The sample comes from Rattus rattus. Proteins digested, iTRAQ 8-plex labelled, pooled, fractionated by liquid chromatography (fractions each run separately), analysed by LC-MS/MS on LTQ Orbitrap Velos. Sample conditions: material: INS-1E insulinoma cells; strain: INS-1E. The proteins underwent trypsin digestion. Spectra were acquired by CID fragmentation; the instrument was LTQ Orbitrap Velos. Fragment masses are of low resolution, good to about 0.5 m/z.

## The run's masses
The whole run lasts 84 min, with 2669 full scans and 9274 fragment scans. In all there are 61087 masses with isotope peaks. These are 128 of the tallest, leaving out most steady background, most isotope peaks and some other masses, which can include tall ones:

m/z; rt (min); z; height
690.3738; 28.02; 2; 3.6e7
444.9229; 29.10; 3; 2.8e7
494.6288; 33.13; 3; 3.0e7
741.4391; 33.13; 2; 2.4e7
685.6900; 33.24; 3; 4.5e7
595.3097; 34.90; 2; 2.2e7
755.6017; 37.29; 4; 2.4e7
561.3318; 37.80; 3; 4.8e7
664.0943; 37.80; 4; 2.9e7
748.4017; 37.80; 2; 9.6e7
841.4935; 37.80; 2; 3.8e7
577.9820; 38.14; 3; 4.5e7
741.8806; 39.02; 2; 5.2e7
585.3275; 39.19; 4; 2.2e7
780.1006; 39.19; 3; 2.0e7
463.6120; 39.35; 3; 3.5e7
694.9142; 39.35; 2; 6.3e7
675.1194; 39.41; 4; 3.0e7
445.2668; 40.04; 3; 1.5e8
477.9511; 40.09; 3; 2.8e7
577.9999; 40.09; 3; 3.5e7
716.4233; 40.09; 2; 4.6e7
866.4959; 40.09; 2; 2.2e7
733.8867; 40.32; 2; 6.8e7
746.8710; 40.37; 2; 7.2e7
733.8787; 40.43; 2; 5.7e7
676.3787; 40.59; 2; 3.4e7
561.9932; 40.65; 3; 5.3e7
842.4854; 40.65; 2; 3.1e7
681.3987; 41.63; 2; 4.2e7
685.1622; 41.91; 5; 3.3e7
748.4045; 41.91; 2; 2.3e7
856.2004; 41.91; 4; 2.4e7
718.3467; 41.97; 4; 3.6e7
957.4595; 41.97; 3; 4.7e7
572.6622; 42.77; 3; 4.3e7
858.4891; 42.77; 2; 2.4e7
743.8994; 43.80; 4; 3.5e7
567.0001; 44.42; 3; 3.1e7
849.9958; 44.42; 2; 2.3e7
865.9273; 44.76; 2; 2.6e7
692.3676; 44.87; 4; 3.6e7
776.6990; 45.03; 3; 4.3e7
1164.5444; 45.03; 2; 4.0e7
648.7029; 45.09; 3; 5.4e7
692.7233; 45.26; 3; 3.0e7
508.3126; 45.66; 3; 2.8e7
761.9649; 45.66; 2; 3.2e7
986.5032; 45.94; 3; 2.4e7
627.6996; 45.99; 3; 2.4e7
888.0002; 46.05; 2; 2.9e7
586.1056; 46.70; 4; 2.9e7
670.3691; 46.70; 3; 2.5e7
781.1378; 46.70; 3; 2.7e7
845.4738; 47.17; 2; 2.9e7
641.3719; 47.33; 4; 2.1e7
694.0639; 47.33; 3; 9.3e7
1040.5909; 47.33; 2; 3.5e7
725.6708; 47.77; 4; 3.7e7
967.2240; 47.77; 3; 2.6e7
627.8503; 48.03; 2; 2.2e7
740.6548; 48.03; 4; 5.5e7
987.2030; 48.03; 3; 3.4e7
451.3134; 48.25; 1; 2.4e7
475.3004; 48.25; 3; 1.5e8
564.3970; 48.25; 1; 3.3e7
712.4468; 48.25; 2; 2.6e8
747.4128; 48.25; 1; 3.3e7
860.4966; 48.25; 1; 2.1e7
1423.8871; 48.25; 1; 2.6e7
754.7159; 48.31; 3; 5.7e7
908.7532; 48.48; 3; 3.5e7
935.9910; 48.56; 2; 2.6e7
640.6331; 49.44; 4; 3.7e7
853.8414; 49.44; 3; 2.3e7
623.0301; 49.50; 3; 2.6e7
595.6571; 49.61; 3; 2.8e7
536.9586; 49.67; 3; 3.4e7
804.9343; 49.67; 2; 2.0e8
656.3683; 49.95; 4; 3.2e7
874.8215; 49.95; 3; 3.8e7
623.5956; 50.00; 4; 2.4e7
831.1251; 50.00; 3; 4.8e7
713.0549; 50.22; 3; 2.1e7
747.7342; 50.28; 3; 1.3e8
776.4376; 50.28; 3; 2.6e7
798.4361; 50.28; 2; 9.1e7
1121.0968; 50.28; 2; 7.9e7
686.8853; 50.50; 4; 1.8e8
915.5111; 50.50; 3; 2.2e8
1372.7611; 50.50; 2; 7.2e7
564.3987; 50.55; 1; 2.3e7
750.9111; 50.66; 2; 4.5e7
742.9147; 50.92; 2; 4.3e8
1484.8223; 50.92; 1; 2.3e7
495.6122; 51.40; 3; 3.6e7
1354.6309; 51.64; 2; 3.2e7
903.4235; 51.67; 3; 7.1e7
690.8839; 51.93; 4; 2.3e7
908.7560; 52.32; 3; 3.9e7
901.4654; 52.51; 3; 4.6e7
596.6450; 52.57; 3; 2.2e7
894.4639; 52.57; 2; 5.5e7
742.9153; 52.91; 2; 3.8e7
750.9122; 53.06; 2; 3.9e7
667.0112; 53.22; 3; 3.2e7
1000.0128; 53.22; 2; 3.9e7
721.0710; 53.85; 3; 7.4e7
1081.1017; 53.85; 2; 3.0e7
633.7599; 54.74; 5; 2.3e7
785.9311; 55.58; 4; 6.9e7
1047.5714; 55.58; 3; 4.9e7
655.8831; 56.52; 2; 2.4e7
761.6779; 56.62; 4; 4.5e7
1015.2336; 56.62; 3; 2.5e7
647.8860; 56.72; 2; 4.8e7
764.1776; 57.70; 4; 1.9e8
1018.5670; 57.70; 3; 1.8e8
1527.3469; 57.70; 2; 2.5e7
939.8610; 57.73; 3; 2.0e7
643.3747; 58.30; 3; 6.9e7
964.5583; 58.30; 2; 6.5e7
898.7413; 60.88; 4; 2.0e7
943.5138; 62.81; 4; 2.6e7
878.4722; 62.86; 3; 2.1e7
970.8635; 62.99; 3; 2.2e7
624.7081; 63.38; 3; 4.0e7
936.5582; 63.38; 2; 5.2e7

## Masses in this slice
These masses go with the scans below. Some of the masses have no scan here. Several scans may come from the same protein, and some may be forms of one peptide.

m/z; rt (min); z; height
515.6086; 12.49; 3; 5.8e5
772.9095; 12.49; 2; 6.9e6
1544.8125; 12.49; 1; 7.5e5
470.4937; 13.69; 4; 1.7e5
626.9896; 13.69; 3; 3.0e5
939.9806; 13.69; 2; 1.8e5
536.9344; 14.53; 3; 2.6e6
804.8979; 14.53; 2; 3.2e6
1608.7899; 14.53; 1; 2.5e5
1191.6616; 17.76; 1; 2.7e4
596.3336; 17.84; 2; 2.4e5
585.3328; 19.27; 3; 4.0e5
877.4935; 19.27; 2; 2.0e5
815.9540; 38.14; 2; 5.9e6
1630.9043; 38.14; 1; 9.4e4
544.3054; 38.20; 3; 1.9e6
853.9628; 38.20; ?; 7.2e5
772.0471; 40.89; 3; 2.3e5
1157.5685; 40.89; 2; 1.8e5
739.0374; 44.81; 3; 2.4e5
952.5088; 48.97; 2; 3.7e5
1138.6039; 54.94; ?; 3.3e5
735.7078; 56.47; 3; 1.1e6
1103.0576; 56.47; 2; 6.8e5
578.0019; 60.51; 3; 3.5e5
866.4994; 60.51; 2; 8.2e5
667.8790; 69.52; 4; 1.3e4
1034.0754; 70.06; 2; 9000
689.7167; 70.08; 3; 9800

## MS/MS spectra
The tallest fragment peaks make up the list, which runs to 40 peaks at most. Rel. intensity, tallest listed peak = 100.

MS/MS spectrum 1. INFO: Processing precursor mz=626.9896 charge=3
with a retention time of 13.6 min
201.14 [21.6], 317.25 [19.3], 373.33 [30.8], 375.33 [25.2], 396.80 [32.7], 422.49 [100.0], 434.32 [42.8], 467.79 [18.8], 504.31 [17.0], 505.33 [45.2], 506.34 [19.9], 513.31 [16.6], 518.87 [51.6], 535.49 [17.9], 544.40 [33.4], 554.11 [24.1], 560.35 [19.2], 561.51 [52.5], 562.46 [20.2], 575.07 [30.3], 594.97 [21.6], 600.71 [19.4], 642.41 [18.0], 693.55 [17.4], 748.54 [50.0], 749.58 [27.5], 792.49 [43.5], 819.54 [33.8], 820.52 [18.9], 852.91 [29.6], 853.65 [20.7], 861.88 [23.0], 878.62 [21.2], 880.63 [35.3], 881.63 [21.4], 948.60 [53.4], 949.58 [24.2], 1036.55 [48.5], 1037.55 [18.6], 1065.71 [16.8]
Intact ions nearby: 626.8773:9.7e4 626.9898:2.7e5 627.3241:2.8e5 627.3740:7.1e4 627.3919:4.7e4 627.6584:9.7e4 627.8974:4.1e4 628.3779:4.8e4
Candidate sequences:
#1 (+304.21)-SREDEDALEQARR 0.90
Assignments:
396.80 → b4 2+
422.49 → y7 2+
513.31 → y4-NH3
518.87 → b6 2+
535.49 → y9-H2O 2+
544.40 → y9 2+
554.11 → b7 2+
642.41 → y5-NH3
792.49 → b4
852.91 → b12 2+
1036.55 → b6
1037.55 → b6 isotope

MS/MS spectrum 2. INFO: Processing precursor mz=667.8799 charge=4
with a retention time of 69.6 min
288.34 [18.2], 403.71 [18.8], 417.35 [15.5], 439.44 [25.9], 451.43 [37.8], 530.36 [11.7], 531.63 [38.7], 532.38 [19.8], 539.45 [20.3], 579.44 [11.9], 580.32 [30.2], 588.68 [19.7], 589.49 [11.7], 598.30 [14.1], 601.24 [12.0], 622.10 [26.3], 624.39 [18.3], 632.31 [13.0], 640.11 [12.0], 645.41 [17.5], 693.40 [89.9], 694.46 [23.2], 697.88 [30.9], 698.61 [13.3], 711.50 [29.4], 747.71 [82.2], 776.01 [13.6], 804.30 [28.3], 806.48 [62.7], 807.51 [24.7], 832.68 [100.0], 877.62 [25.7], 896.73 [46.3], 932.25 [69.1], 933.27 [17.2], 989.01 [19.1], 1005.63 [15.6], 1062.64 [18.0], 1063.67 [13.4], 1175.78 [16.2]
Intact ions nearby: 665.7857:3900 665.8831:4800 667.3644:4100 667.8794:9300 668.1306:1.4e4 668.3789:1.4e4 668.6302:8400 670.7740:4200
Candidate sequences:
#1 (+304.21)-C(+57.02)DIIAQGIVM(+15.99)AVK(+304.21)DLEIR 0.99
Assignments:
288.34 → y2
417.35 → y3
439.44 → b5 2+
530.36 → y4
539.45 → y6 2+
580.32 → b2
598.30 → y13 3+
622.10 → y14 3+
624.39 → y8 2+
645.41 → y5
693.40 → b3
694.46 → b3 isotope
697.88 → y9 2+
711.50 → b10 2+
747.71 → y10 2+
804.30 → y11 2+
806.48 → b4
807.51 → b4 isotope
832.68 → y12 2+
877.62 → b5
896.73 → y13 2+
932.25 → y14 2+
989.01 → y15 2+
1005.63 → b6
1062.64 → b7
1063.67 → b7 isotope
1175.78 → b8

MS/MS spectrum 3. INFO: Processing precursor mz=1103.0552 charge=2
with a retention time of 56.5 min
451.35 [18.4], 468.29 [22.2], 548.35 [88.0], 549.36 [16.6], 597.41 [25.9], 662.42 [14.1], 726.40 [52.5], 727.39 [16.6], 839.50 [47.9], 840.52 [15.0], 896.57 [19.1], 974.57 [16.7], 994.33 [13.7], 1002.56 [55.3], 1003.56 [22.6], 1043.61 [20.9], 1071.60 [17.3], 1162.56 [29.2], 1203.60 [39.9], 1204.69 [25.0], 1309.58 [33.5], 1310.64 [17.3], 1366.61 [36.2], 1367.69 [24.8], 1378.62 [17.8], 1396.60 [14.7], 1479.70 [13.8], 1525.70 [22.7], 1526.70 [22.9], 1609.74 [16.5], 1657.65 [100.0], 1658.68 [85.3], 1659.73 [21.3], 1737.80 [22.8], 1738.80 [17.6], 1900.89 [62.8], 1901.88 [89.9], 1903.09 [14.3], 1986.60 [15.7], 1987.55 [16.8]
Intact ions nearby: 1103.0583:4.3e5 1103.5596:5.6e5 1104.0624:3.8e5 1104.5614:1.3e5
Candidate sequences:
#1 (+304.21)-YEELYC(+57.02)FSFNPK(+304.21) 0.99
Assignments:
451.35 → y1
468.29 → b1
548.35 → y2
549.36 → y2 isotope
597.41 → b2
662.42 → y3
726.40 → b3
727.39 → b3 isotope
839.50 → b4
840.52 → b4 isotope
896.57 → y5
974.57 → a5
1002.56 → b5
1003.56 → b5 isotope
1043.61 → y6
1162.56 → b6
1203.60 → y7
1204.69 → y7 isotope
1309.58 → b7
1310.64 → b7 isotope
1366.61 → y8
1367.69 → y8 isotope
1378.62 → b8-H2O
1396.60 → b8
1479.70 → y9
1525.70 → b9-H2O
1526.70 → b9-H2O isotope
1657.65 → b10
1658.68 → b10 isotope
1737.80 → y11 or b11-NH3

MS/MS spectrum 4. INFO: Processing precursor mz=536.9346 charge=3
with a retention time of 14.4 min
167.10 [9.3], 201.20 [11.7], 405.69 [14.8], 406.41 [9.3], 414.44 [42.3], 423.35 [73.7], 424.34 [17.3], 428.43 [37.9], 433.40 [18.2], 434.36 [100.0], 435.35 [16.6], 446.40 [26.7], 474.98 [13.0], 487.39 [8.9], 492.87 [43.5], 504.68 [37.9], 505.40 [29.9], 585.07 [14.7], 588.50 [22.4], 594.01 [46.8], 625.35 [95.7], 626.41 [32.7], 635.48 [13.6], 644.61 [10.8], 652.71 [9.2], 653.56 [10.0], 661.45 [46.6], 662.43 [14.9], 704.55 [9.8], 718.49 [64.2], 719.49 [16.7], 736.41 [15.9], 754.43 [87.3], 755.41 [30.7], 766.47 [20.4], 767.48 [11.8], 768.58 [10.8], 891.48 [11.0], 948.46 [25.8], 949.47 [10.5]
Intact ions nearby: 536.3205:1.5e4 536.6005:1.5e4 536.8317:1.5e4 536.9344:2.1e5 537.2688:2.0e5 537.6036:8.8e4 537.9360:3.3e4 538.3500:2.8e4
Candidate sequences:
#1 (+304.21)-EVQGHESDTFR 0.99
Assignments:
423.35 → y3
424.34 → y3 isotope
428.43 → b5 2+
434.36 → b1
435.35 → b1 isotope
446.40 → y7 2+
474.98 → y8 2+
492.87 → b6 2+
505.40 → a2
585.07 → b8-H2O 2+
588.50 → y10 2+
594.01 → b8 2+
625.35 → y5
626.41 → y5 isotope
635.48 → b9-H2O 2+
644.61 → b9 2+
661.45 → b3
662.43 → b3 isotope
718.49 → b4
719.49 → b4 isotope
736.41 → y6-H2O
754.43 → y6
755.41 → y6 isotope
891.48 → y7
948.46 → y8
949.47 → y8 isotope

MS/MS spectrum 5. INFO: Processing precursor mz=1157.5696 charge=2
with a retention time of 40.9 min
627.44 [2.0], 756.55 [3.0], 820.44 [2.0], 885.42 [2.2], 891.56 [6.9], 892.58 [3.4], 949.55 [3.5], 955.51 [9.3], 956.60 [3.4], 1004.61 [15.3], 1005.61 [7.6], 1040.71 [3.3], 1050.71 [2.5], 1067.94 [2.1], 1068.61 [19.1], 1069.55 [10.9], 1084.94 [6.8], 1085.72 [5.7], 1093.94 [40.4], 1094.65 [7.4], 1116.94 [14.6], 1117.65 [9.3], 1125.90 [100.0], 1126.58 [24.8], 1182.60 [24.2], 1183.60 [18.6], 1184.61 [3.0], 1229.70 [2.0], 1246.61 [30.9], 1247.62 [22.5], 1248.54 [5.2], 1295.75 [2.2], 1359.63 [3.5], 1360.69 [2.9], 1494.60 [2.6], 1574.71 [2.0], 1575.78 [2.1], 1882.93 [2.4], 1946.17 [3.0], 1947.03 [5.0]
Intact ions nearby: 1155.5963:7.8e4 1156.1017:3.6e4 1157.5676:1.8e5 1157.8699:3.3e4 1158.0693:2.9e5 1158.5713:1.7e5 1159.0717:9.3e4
Candidate sequences:
#1 (+304.21)-SNSM(+15.99)SQIPSLEEM(+15.99)QQLR 0.90
Assignments:
820.44 → y6
949.55 → y7
955.51 → b6
956.60 → b6 isotope
1040.71 → a7
1050.71 → b7-H2O
1068.61 → b7
1069.55 → b7 isotope
1229.70 → y10-NH3
1246.61 → y10
1247.62 → y10 isotope
1359.63 → y11
1360.69 → y11 isotope
1494.60 → b11

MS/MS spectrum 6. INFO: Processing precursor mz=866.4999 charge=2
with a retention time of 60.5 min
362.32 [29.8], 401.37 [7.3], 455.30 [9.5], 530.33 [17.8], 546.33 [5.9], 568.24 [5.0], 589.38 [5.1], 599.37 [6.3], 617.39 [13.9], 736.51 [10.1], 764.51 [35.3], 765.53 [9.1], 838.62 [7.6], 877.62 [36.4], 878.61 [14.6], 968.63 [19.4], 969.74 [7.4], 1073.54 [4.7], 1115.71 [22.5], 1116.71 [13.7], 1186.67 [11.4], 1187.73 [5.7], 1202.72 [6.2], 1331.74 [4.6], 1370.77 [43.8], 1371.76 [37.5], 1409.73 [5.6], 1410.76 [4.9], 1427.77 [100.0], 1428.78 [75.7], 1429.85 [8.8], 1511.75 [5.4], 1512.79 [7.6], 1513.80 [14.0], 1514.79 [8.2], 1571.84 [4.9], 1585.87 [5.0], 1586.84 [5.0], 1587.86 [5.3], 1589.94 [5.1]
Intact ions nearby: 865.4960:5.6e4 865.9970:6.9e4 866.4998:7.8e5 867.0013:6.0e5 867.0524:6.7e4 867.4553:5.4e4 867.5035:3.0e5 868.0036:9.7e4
Candidate sequences:
#1 (+304.21)-GPSAFIPVEEILR 0.99
Assignments:
362.32 → b1
401.37 → y3
530.33 → y4
546.33 → b3
589.38 → a4
599.37 → b4-H2O
617.39 → b4
736.51 → a5
764.51 → b5
765.53 → b5 isotope
838.62 → y7-NH3
877.62 → b6
878.61 → b6 isotope
968.63 → y8
969.74 → y8 isotope
1073.54 → b8
1115.71 → y9
1116.71 → y9 isotope
1186.67 → y10
1187.73 → y10 isotope
1202.72 → b9
1331.74 → b10
1370.77 → y12
1371.76 → y12 isotope

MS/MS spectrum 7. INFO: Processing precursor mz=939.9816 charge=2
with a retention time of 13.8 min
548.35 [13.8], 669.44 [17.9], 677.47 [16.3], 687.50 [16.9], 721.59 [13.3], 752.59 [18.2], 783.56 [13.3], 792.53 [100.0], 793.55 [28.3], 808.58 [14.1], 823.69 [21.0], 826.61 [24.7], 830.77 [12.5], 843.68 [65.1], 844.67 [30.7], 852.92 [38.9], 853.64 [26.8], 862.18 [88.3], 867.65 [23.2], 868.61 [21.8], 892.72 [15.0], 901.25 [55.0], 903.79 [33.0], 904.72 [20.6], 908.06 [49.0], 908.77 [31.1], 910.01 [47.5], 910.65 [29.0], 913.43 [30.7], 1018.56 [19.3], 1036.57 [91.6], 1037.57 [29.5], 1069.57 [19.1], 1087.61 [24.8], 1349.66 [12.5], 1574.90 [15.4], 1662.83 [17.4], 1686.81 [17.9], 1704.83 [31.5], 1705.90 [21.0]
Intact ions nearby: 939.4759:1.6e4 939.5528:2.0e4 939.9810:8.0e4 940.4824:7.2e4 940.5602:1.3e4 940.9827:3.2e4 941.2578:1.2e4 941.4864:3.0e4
Same neutral mass as scan 1, in a different charge state and at about the same time. Shared peaks include scan 1's b4, b6 and b12 2+.
Candidate sequences:
#1 (+304.21)-SREDEDALEQARR 0.99
Assignments:
548.35 → b2
677.47 → b3
792.53 → b4
793.55 → b4 isotope
826.61 → y7-NH3
843.68 → y7
844.67 → y7 isotope
852.92 → b12 2+
1018.56 → b6-H2O
1036.57 → b6
1037.57 → b6 isotope
1069.57 → y9-H2O
1087.61 → y9
1349.66 → b9
1686.81 → b12-H2O
1704.83 → b12
1705.90 → b12 isotope

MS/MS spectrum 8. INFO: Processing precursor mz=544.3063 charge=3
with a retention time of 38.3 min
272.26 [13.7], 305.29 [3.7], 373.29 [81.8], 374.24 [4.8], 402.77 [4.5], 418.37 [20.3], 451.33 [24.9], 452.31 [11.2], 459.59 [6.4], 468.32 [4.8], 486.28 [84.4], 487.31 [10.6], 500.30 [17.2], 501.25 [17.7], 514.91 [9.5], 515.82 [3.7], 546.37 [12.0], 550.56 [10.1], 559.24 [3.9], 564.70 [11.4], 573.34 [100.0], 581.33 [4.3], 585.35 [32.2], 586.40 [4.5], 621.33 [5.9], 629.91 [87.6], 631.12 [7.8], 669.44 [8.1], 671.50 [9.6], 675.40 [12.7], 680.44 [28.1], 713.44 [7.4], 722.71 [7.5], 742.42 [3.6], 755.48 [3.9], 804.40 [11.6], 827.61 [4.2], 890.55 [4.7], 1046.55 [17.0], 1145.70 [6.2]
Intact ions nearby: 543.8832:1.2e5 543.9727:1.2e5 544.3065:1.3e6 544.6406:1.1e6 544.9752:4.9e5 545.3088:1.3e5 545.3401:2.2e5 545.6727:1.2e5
Candidate sequences:
#1 (+304.21)-LQEENQVITPR 0.99
Assignments:
272.26 → y2
373.29 → y3
374.24 → y3 isotope
402.77 → b4 2+
418.37 → b1
468.32 → y4-H2O
486.28 → y4
487.31 → y4 isotope
514.91 → b6-H2O 2+
546.37 → b2
573.34 → b7 2+
585.35 → y5
586.40 → y5 isotope
629.91 → b8 2+
671.50 → b9-H2O 2+
675.40 → b3
680.44 → b9 2+
713.44 → y6
804.40 → b4
827.61 → y7
1046.55 → b6
1145.70 → b7

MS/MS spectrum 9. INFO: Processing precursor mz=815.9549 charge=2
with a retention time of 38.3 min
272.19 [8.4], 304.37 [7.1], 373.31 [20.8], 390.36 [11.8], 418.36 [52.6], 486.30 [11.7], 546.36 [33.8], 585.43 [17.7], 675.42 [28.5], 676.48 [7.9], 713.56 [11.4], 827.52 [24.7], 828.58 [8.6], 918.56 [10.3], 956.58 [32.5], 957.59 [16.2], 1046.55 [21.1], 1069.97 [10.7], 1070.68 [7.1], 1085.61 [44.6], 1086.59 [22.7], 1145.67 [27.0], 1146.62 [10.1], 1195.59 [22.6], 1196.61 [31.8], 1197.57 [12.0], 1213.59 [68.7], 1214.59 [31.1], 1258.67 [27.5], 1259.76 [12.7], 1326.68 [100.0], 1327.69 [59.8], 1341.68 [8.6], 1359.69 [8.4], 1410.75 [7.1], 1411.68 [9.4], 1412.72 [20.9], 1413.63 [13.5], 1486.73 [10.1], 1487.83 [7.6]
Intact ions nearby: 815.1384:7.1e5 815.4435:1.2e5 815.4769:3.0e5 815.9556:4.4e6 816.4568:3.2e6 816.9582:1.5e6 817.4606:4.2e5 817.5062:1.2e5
Same neutral mass as scan 8, in a different charge state and at about the same time. Shared peaks include scan 8's b6, b7, y2, y3, y4, y5, y6 and y7.
Candidate sequences:
#1 (+304.21)-LQEENQVITPR 0.99
Assignments:
272.19 → y2
373.31 → y3
390.36 → a1
418.36 → b1
486.30 → y4
546.36 → b2
585.43 → y5
675.42 → b3
676.48 → b3 isotope
713.56 → y6
827.52 → y7
828.58 → y7 isotope
918.56 → b5
956.58 → y8
957.59 → y8 isotope
1046.55 → b6
1085.61 → y9
1086.59 → y9 isotope
1145.67 → b7
1146.62 → b7 isotope
1195.59 → y10-H2O
1196.61 → y10-NH3
1197.57 → y10-NH3 isotope
1213.59 → y10
1214.59 → y10 isotope
1258.67 → b8
1259.76 → b8 isotope
1359.69 → b9

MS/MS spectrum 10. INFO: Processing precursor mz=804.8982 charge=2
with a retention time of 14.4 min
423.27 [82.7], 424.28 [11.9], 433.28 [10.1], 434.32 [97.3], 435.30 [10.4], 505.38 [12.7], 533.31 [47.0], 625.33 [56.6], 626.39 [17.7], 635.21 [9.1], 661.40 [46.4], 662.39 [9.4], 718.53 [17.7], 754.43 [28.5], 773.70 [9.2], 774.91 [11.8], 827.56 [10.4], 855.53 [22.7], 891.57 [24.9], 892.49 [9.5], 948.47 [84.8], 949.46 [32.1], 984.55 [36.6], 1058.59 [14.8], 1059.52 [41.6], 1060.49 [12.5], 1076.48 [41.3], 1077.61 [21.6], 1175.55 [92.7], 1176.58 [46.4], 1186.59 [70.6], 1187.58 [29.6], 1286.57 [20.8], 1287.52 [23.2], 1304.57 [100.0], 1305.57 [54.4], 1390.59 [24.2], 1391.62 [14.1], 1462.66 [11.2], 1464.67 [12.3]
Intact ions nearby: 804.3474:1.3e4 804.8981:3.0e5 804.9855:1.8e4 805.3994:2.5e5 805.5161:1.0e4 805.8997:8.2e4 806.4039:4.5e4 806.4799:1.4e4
The same neutral mass as scan 4, in a different charge state and at about the same time. Shared peaks include scan 4's b1, b3, b4, y3, y5, y6, y7 and y8.
Candidate sequences:
#1 (+304.21)-EVQGHESDTFR 0.99
Assignments:
423.27 → y3
424.28 → y3 isotope
434.32 → b1
435.30 → b1 isotope
505.38 → a2
533.31 → b2
625.33 → y5
626.39 → y5 isotope
661.40 → b3
662.39 → b3 isotope
718.53 → b4
754.43 → y6
855.53 → b5
891.57 → y7
892.49 → y7 isotope
948.47 → y8
949.46 → y8 isotope
984.55 → b6
1058.59 → y9-H2O
1059.52 → y9-NH3
1060.49 → y9-NH3 isotope
1076.48 → y9
1077.61 → y9 isotope
1175.55 → y10
1176.58 → y10 isotope
1186.59 → b8
1187.58 → b8 isotope
1287.52 → b9

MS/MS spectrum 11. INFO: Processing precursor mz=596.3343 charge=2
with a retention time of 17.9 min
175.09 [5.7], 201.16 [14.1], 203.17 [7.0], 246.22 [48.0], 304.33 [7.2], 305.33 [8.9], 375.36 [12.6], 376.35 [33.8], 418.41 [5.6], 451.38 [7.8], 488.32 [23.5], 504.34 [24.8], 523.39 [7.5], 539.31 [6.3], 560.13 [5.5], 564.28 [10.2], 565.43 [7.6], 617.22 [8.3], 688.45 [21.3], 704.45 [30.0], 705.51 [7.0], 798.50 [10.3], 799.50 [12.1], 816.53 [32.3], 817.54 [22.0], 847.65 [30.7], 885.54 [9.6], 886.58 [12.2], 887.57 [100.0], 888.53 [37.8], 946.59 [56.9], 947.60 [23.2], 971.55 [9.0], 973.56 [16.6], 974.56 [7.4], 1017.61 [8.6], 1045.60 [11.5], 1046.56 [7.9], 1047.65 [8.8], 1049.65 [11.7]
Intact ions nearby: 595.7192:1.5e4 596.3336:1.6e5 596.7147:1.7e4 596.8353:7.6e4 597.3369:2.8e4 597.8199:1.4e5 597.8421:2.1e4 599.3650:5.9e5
Candidate sequences:
#1 (+304.21)-AQAELEAR 0.99
Assignments:
175.09 → y1
246.22 → y2
375.36 → y3
376.35 → b1
488.32 → y4
504.34 → b2
688.45 → y6
704.45 → b4
705.51 → b4 isotope
798.50 → y7-H2O
799.50 → b5-H2O or y7-NH3
816.53 → y7
946.59 → b6
947.60 → b6 isotope
1017.61 → b7

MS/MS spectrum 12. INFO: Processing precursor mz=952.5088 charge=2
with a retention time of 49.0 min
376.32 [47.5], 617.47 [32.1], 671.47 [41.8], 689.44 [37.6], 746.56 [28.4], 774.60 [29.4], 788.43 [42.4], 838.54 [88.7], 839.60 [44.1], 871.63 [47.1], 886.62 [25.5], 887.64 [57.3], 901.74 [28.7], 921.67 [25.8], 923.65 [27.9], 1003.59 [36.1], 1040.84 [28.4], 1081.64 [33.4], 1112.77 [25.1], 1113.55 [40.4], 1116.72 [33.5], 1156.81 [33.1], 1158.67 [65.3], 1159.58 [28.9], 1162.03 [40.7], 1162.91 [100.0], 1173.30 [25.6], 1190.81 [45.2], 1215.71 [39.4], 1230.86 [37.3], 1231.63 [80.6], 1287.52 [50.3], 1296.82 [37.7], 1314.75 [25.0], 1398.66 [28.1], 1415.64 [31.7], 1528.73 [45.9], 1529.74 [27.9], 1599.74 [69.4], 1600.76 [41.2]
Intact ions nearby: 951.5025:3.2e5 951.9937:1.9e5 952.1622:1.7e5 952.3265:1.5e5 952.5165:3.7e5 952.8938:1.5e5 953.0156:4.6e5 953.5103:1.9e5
Candidate sequences:
#1 (+304.21)-ALQEGAEIVVC(+57.02)TPGR 0.99
Assignments:
376.32 → b1
617.47 → b3
689.44 → y6
746.56 → b4
788.43 → y7
901.74 → y8
1003.59 → b7
1116.72 → b8
1158.67 → y11
1159.58 → y11 isotope
1215.71 → b9
1287.52 → y12
1296.82 → b10-H2O
1314.75 → b10
1398.66 → y13-NH3
1415.64 → y13
1528.73 → y14
1529.74 → y14 isotope

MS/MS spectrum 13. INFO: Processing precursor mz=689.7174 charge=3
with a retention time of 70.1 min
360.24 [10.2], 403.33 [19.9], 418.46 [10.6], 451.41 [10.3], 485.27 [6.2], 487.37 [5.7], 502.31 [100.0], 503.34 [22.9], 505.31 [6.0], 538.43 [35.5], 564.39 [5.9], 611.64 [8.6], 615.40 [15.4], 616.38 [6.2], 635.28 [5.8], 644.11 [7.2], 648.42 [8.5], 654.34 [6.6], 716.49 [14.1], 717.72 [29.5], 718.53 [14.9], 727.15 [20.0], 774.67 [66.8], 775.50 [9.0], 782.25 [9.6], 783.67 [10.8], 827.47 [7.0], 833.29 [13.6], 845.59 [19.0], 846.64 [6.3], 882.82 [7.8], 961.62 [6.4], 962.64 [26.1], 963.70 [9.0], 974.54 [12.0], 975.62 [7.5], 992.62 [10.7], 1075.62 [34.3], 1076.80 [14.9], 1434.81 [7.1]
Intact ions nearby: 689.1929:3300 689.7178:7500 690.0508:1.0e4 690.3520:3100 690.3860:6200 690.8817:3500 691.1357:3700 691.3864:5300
Candidate sequences:
#1 (+304.21)-LTESLNIFETIVNNR 0.99
Assignments:
403.33 → y3
418.46 → b1
485.27 → y4-NH3
502.31 → y4
503.34 → y4 isotope
538.43 → b7 2+
615.40 → y5
616.38 → y5 isotope
648.42 → b3
716.49 → y6
727.15 → b10 2+
774.67 → b11-H2O 2+ or y13 2+
783.67 → b11 2+
827.47 → y7-H2O
833.29 → b12 2+
845.59 → y7
846.64 → y7 isotope
962.64 → b6
963.70 → b6 isotope
992.62 → y8
1075.62 → b7
1076.80 → b7 isotope
1434.81 → b10-H2O

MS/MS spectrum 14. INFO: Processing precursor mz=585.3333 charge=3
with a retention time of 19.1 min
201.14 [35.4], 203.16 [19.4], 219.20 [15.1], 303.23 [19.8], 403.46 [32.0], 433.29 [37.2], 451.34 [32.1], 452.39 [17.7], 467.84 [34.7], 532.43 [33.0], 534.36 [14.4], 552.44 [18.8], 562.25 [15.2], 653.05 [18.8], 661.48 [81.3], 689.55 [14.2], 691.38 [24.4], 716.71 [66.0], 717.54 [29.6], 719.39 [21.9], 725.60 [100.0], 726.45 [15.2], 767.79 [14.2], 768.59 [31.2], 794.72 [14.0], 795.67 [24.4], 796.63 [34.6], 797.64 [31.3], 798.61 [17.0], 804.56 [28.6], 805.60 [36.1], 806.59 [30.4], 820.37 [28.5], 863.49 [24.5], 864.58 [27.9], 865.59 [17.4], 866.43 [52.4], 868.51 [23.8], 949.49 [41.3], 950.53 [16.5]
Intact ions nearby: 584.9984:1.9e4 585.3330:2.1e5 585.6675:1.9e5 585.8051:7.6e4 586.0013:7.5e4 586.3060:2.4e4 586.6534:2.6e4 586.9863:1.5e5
Candidate sequences:
#1 (+304.21)-QEEEEVVRK(+304.21) 0.99
Assignments:
403.46 → y4 2+
433.29 → b1
451.34 → y1
467.84 → y5 2+
532.43 → y6 2+
534.36 → a2
562.25 → b2
661.48 → y8 2+
689.55 → y3-NH3
691.38 → b3
805.60 → y4
820.37 → b4
949.49 → b5
950.53 → b5 isotope

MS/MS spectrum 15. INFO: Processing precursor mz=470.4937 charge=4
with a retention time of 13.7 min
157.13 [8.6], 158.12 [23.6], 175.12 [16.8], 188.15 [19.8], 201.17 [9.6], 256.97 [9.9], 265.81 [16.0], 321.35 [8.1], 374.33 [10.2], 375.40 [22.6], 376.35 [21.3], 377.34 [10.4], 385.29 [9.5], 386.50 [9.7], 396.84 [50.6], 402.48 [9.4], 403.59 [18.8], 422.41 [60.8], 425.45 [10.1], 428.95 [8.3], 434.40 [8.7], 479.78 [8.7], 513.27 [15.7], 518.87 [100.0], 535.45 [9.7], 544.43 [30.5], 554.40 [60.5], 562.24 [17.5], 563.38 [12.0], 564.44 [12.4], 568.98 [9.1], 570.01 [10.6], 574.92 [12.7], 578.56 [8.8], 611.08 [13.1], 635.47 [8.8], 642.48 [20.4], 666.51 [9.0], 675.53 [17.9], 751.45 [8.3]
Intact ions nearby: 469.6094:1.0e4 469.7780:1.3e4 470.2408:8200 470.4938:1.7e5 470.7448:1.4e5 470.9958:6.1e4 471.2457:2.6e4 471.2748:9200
The same neutral mass as scan 1, at another charge and at about the same time. Shared peaks include scan 1's b4 2+, b6 2+, b7 2+, y7 2+ and y9 2+.
Candidate sequences:
#1 (+304.21)-SREDEDALEQARR 0.99
Assignments:
157.13 → y1-H2O
158.12 → y1-NH3
175.12 → y1
265.81 → y4 2+ or b2-H2O 2+
396.84 → b4 2+
422.41 → y7 2+
479.78 → y8 2+
513.27 → y4-NH3
518.87 → b6 2+
544.43 → y9 2+
554.40 → b7 2+
611.08 → b8 2+
666.51 → y11 2+ or b9-H2O 2+
675.53 → b9 2+

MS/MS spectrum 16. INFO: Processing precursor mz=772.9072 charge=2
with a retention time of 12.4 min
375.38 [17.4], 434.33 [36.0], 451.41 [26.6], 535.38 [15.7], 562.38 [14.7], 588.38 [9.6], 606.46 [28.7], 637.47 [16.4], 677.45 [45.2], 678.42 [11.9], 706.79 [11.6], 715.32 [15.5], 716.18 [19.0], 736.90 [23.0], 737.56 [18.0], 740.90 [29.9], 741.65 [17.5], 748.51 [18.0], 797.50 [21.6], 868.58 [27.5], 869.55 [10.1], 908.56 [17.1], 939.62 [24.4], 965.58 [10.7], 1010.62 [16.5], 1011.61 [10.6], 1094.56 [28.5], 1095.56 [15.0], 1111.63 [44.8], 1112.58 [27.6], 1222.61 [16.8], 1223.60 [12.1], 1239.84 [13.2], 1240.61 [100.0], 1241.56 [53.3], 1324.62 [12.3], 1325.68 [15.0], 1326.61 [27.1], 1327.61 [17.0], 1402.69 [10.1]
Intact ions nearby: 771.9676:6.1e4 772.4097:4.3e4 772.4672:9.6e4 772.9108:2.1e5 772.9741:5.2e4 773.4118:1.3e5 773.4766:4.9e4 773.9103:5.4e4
Candidate sequences:
#1 (+304.21)-ETAAAC(+57.02)GEK(+304.21) 0.99
Assignments:
434.33 → b1
451.41 → y1
535.38 → b2
562.38 → y2-H2O
588.38 → b3-H2O
606.46 → b3
637.47 → y3
677.45 → b4
678.42 → b4 isotope
748.51 → b5
797.50 → y4
868.58 → y5
869.55 → y5 isotope
908.56 → b6
939.62 → y6
965.58 → b7
1010.62 → y7
1011.61 → y7 isotope
1094.56 → b8
1095.56 → b8 isotope
1111.63 → y8
1112.58 → y8 isotope

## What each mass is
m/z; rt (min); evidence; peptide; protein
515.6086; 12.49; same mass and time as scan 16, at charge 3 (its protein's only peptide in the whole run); (+304.21)-ETAAAC(+57.02)GEK(+304.21); Tsn (rests on one peptide)
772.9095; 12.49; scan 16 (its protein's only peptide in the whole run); (+304.21)-ETAAAC(+57.02)GEK(+304.21); Tsn (rests on one peptide)
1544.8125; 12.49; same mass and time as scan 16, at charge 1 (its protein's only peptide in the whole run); (+304.21)-ETAAAC(+57.02)GEK(+304.21); Tsn (rests on one peptide)
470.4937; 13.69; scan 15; (+304.21)-SREDEDALEQARR; Brd4
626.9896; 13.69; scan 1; (+304.21)-SREDEDALEQARR; Brd4
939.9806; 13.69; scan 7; (+304.21)-SREDEDALEQARR; Brd4
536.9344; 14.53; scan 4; (+304.21)-EVQGHESDTFR; Vil1
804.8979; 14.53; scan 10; (+304.21)-EVQGHESDTFR; Vil1
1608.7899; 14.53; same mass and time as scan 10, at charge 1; (+304.21)-EVQGHESDTFR; Vil1
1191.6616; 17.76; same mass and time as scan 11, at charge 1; (+304.21)-AQAELEAR; Plec
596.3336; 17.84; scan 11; (+304.21)-AQAELEAR; Plec
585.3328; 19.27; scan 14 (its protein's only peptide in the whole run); (+304.21)-QEEEEVVRK(+304.21); Ythdf1 (rests on one peptide)
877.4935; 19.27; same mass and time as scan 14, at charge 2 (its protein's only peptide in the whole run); (+304.21)-QEEEEVVRK(+304.21); Ythdf1 (rests on one peptide)
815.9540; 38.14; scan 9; (+304.21)-LQEENQVITPR; Vil1
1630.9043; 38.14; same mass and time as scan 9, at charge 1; (+304.21)-LQEENQVITPR; Vil1
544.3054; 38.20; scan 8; (+304.21)-LQEENQVITPR; Vil1
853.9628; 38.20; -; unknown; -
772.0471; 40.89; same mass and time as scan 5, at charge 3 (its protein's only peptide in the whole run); (+304.21)-SNSM(+15.99)SQIPSLEEM(+15.99)QQLR; Tab2 (rests on one peptide)
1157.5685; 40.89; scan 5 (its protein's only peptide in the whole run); (+304.21)-SNSM(+15.99)SQIPSLEEM(+15.99)QQLR; Tab2 (rests on one peptide)
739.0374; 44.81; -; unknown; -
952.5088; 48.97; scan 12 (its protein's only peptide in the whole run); (+304.21)-ALQEGAEIVVC(+57.02)TPGR; Ddx42 (rests on one peptide)
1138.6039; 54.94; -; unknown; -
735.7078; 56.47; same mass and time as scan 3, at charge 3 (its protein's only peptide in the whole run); (+304.21)-YEELYC(+57.02)FSFNPK(+304.21); Mtmr7 (rests on one peptide)
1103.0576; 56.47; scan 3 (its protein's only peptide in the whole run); (+304.21)-YEELYC(+57.02)FSFNPK(+304.21); Mtmr7 (rests on one peptide)
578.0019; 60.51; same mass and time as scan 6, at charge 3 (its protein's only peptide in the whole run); (+304.21)-GPSAFIPVEEILR; Sesn2 (rests on one peptide)
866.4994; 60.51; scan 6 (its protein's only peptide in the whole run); (+304.21)-GPSAFIPVEEILR; Sesn2 (rests on one peptide)
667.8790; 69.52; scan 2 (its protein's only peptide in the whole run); (+304.21)-C(+57.02)DIIAQGIVM(+15.99)AVK(+304.21)DLEIR; Sucla2 (rests on one peptide)
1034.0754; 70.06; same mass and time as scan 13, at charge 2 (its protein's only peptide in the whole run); (+304.21)-LTESLNIFETIVNNR; Gna13 (rests on one peptide)
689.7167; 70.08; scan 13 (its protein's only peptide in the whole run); (+304.21)-LTESLNIFETIVNNR; Gna13 (rests on one peptide)

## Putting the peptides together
- Scans 4, 8, 9 and 10: 2 peptides of Villin-1 (Vil1, A6JVU7, Rattus norvegicus). These scans cover residues 98-108 and 610-620 of its 827 residues.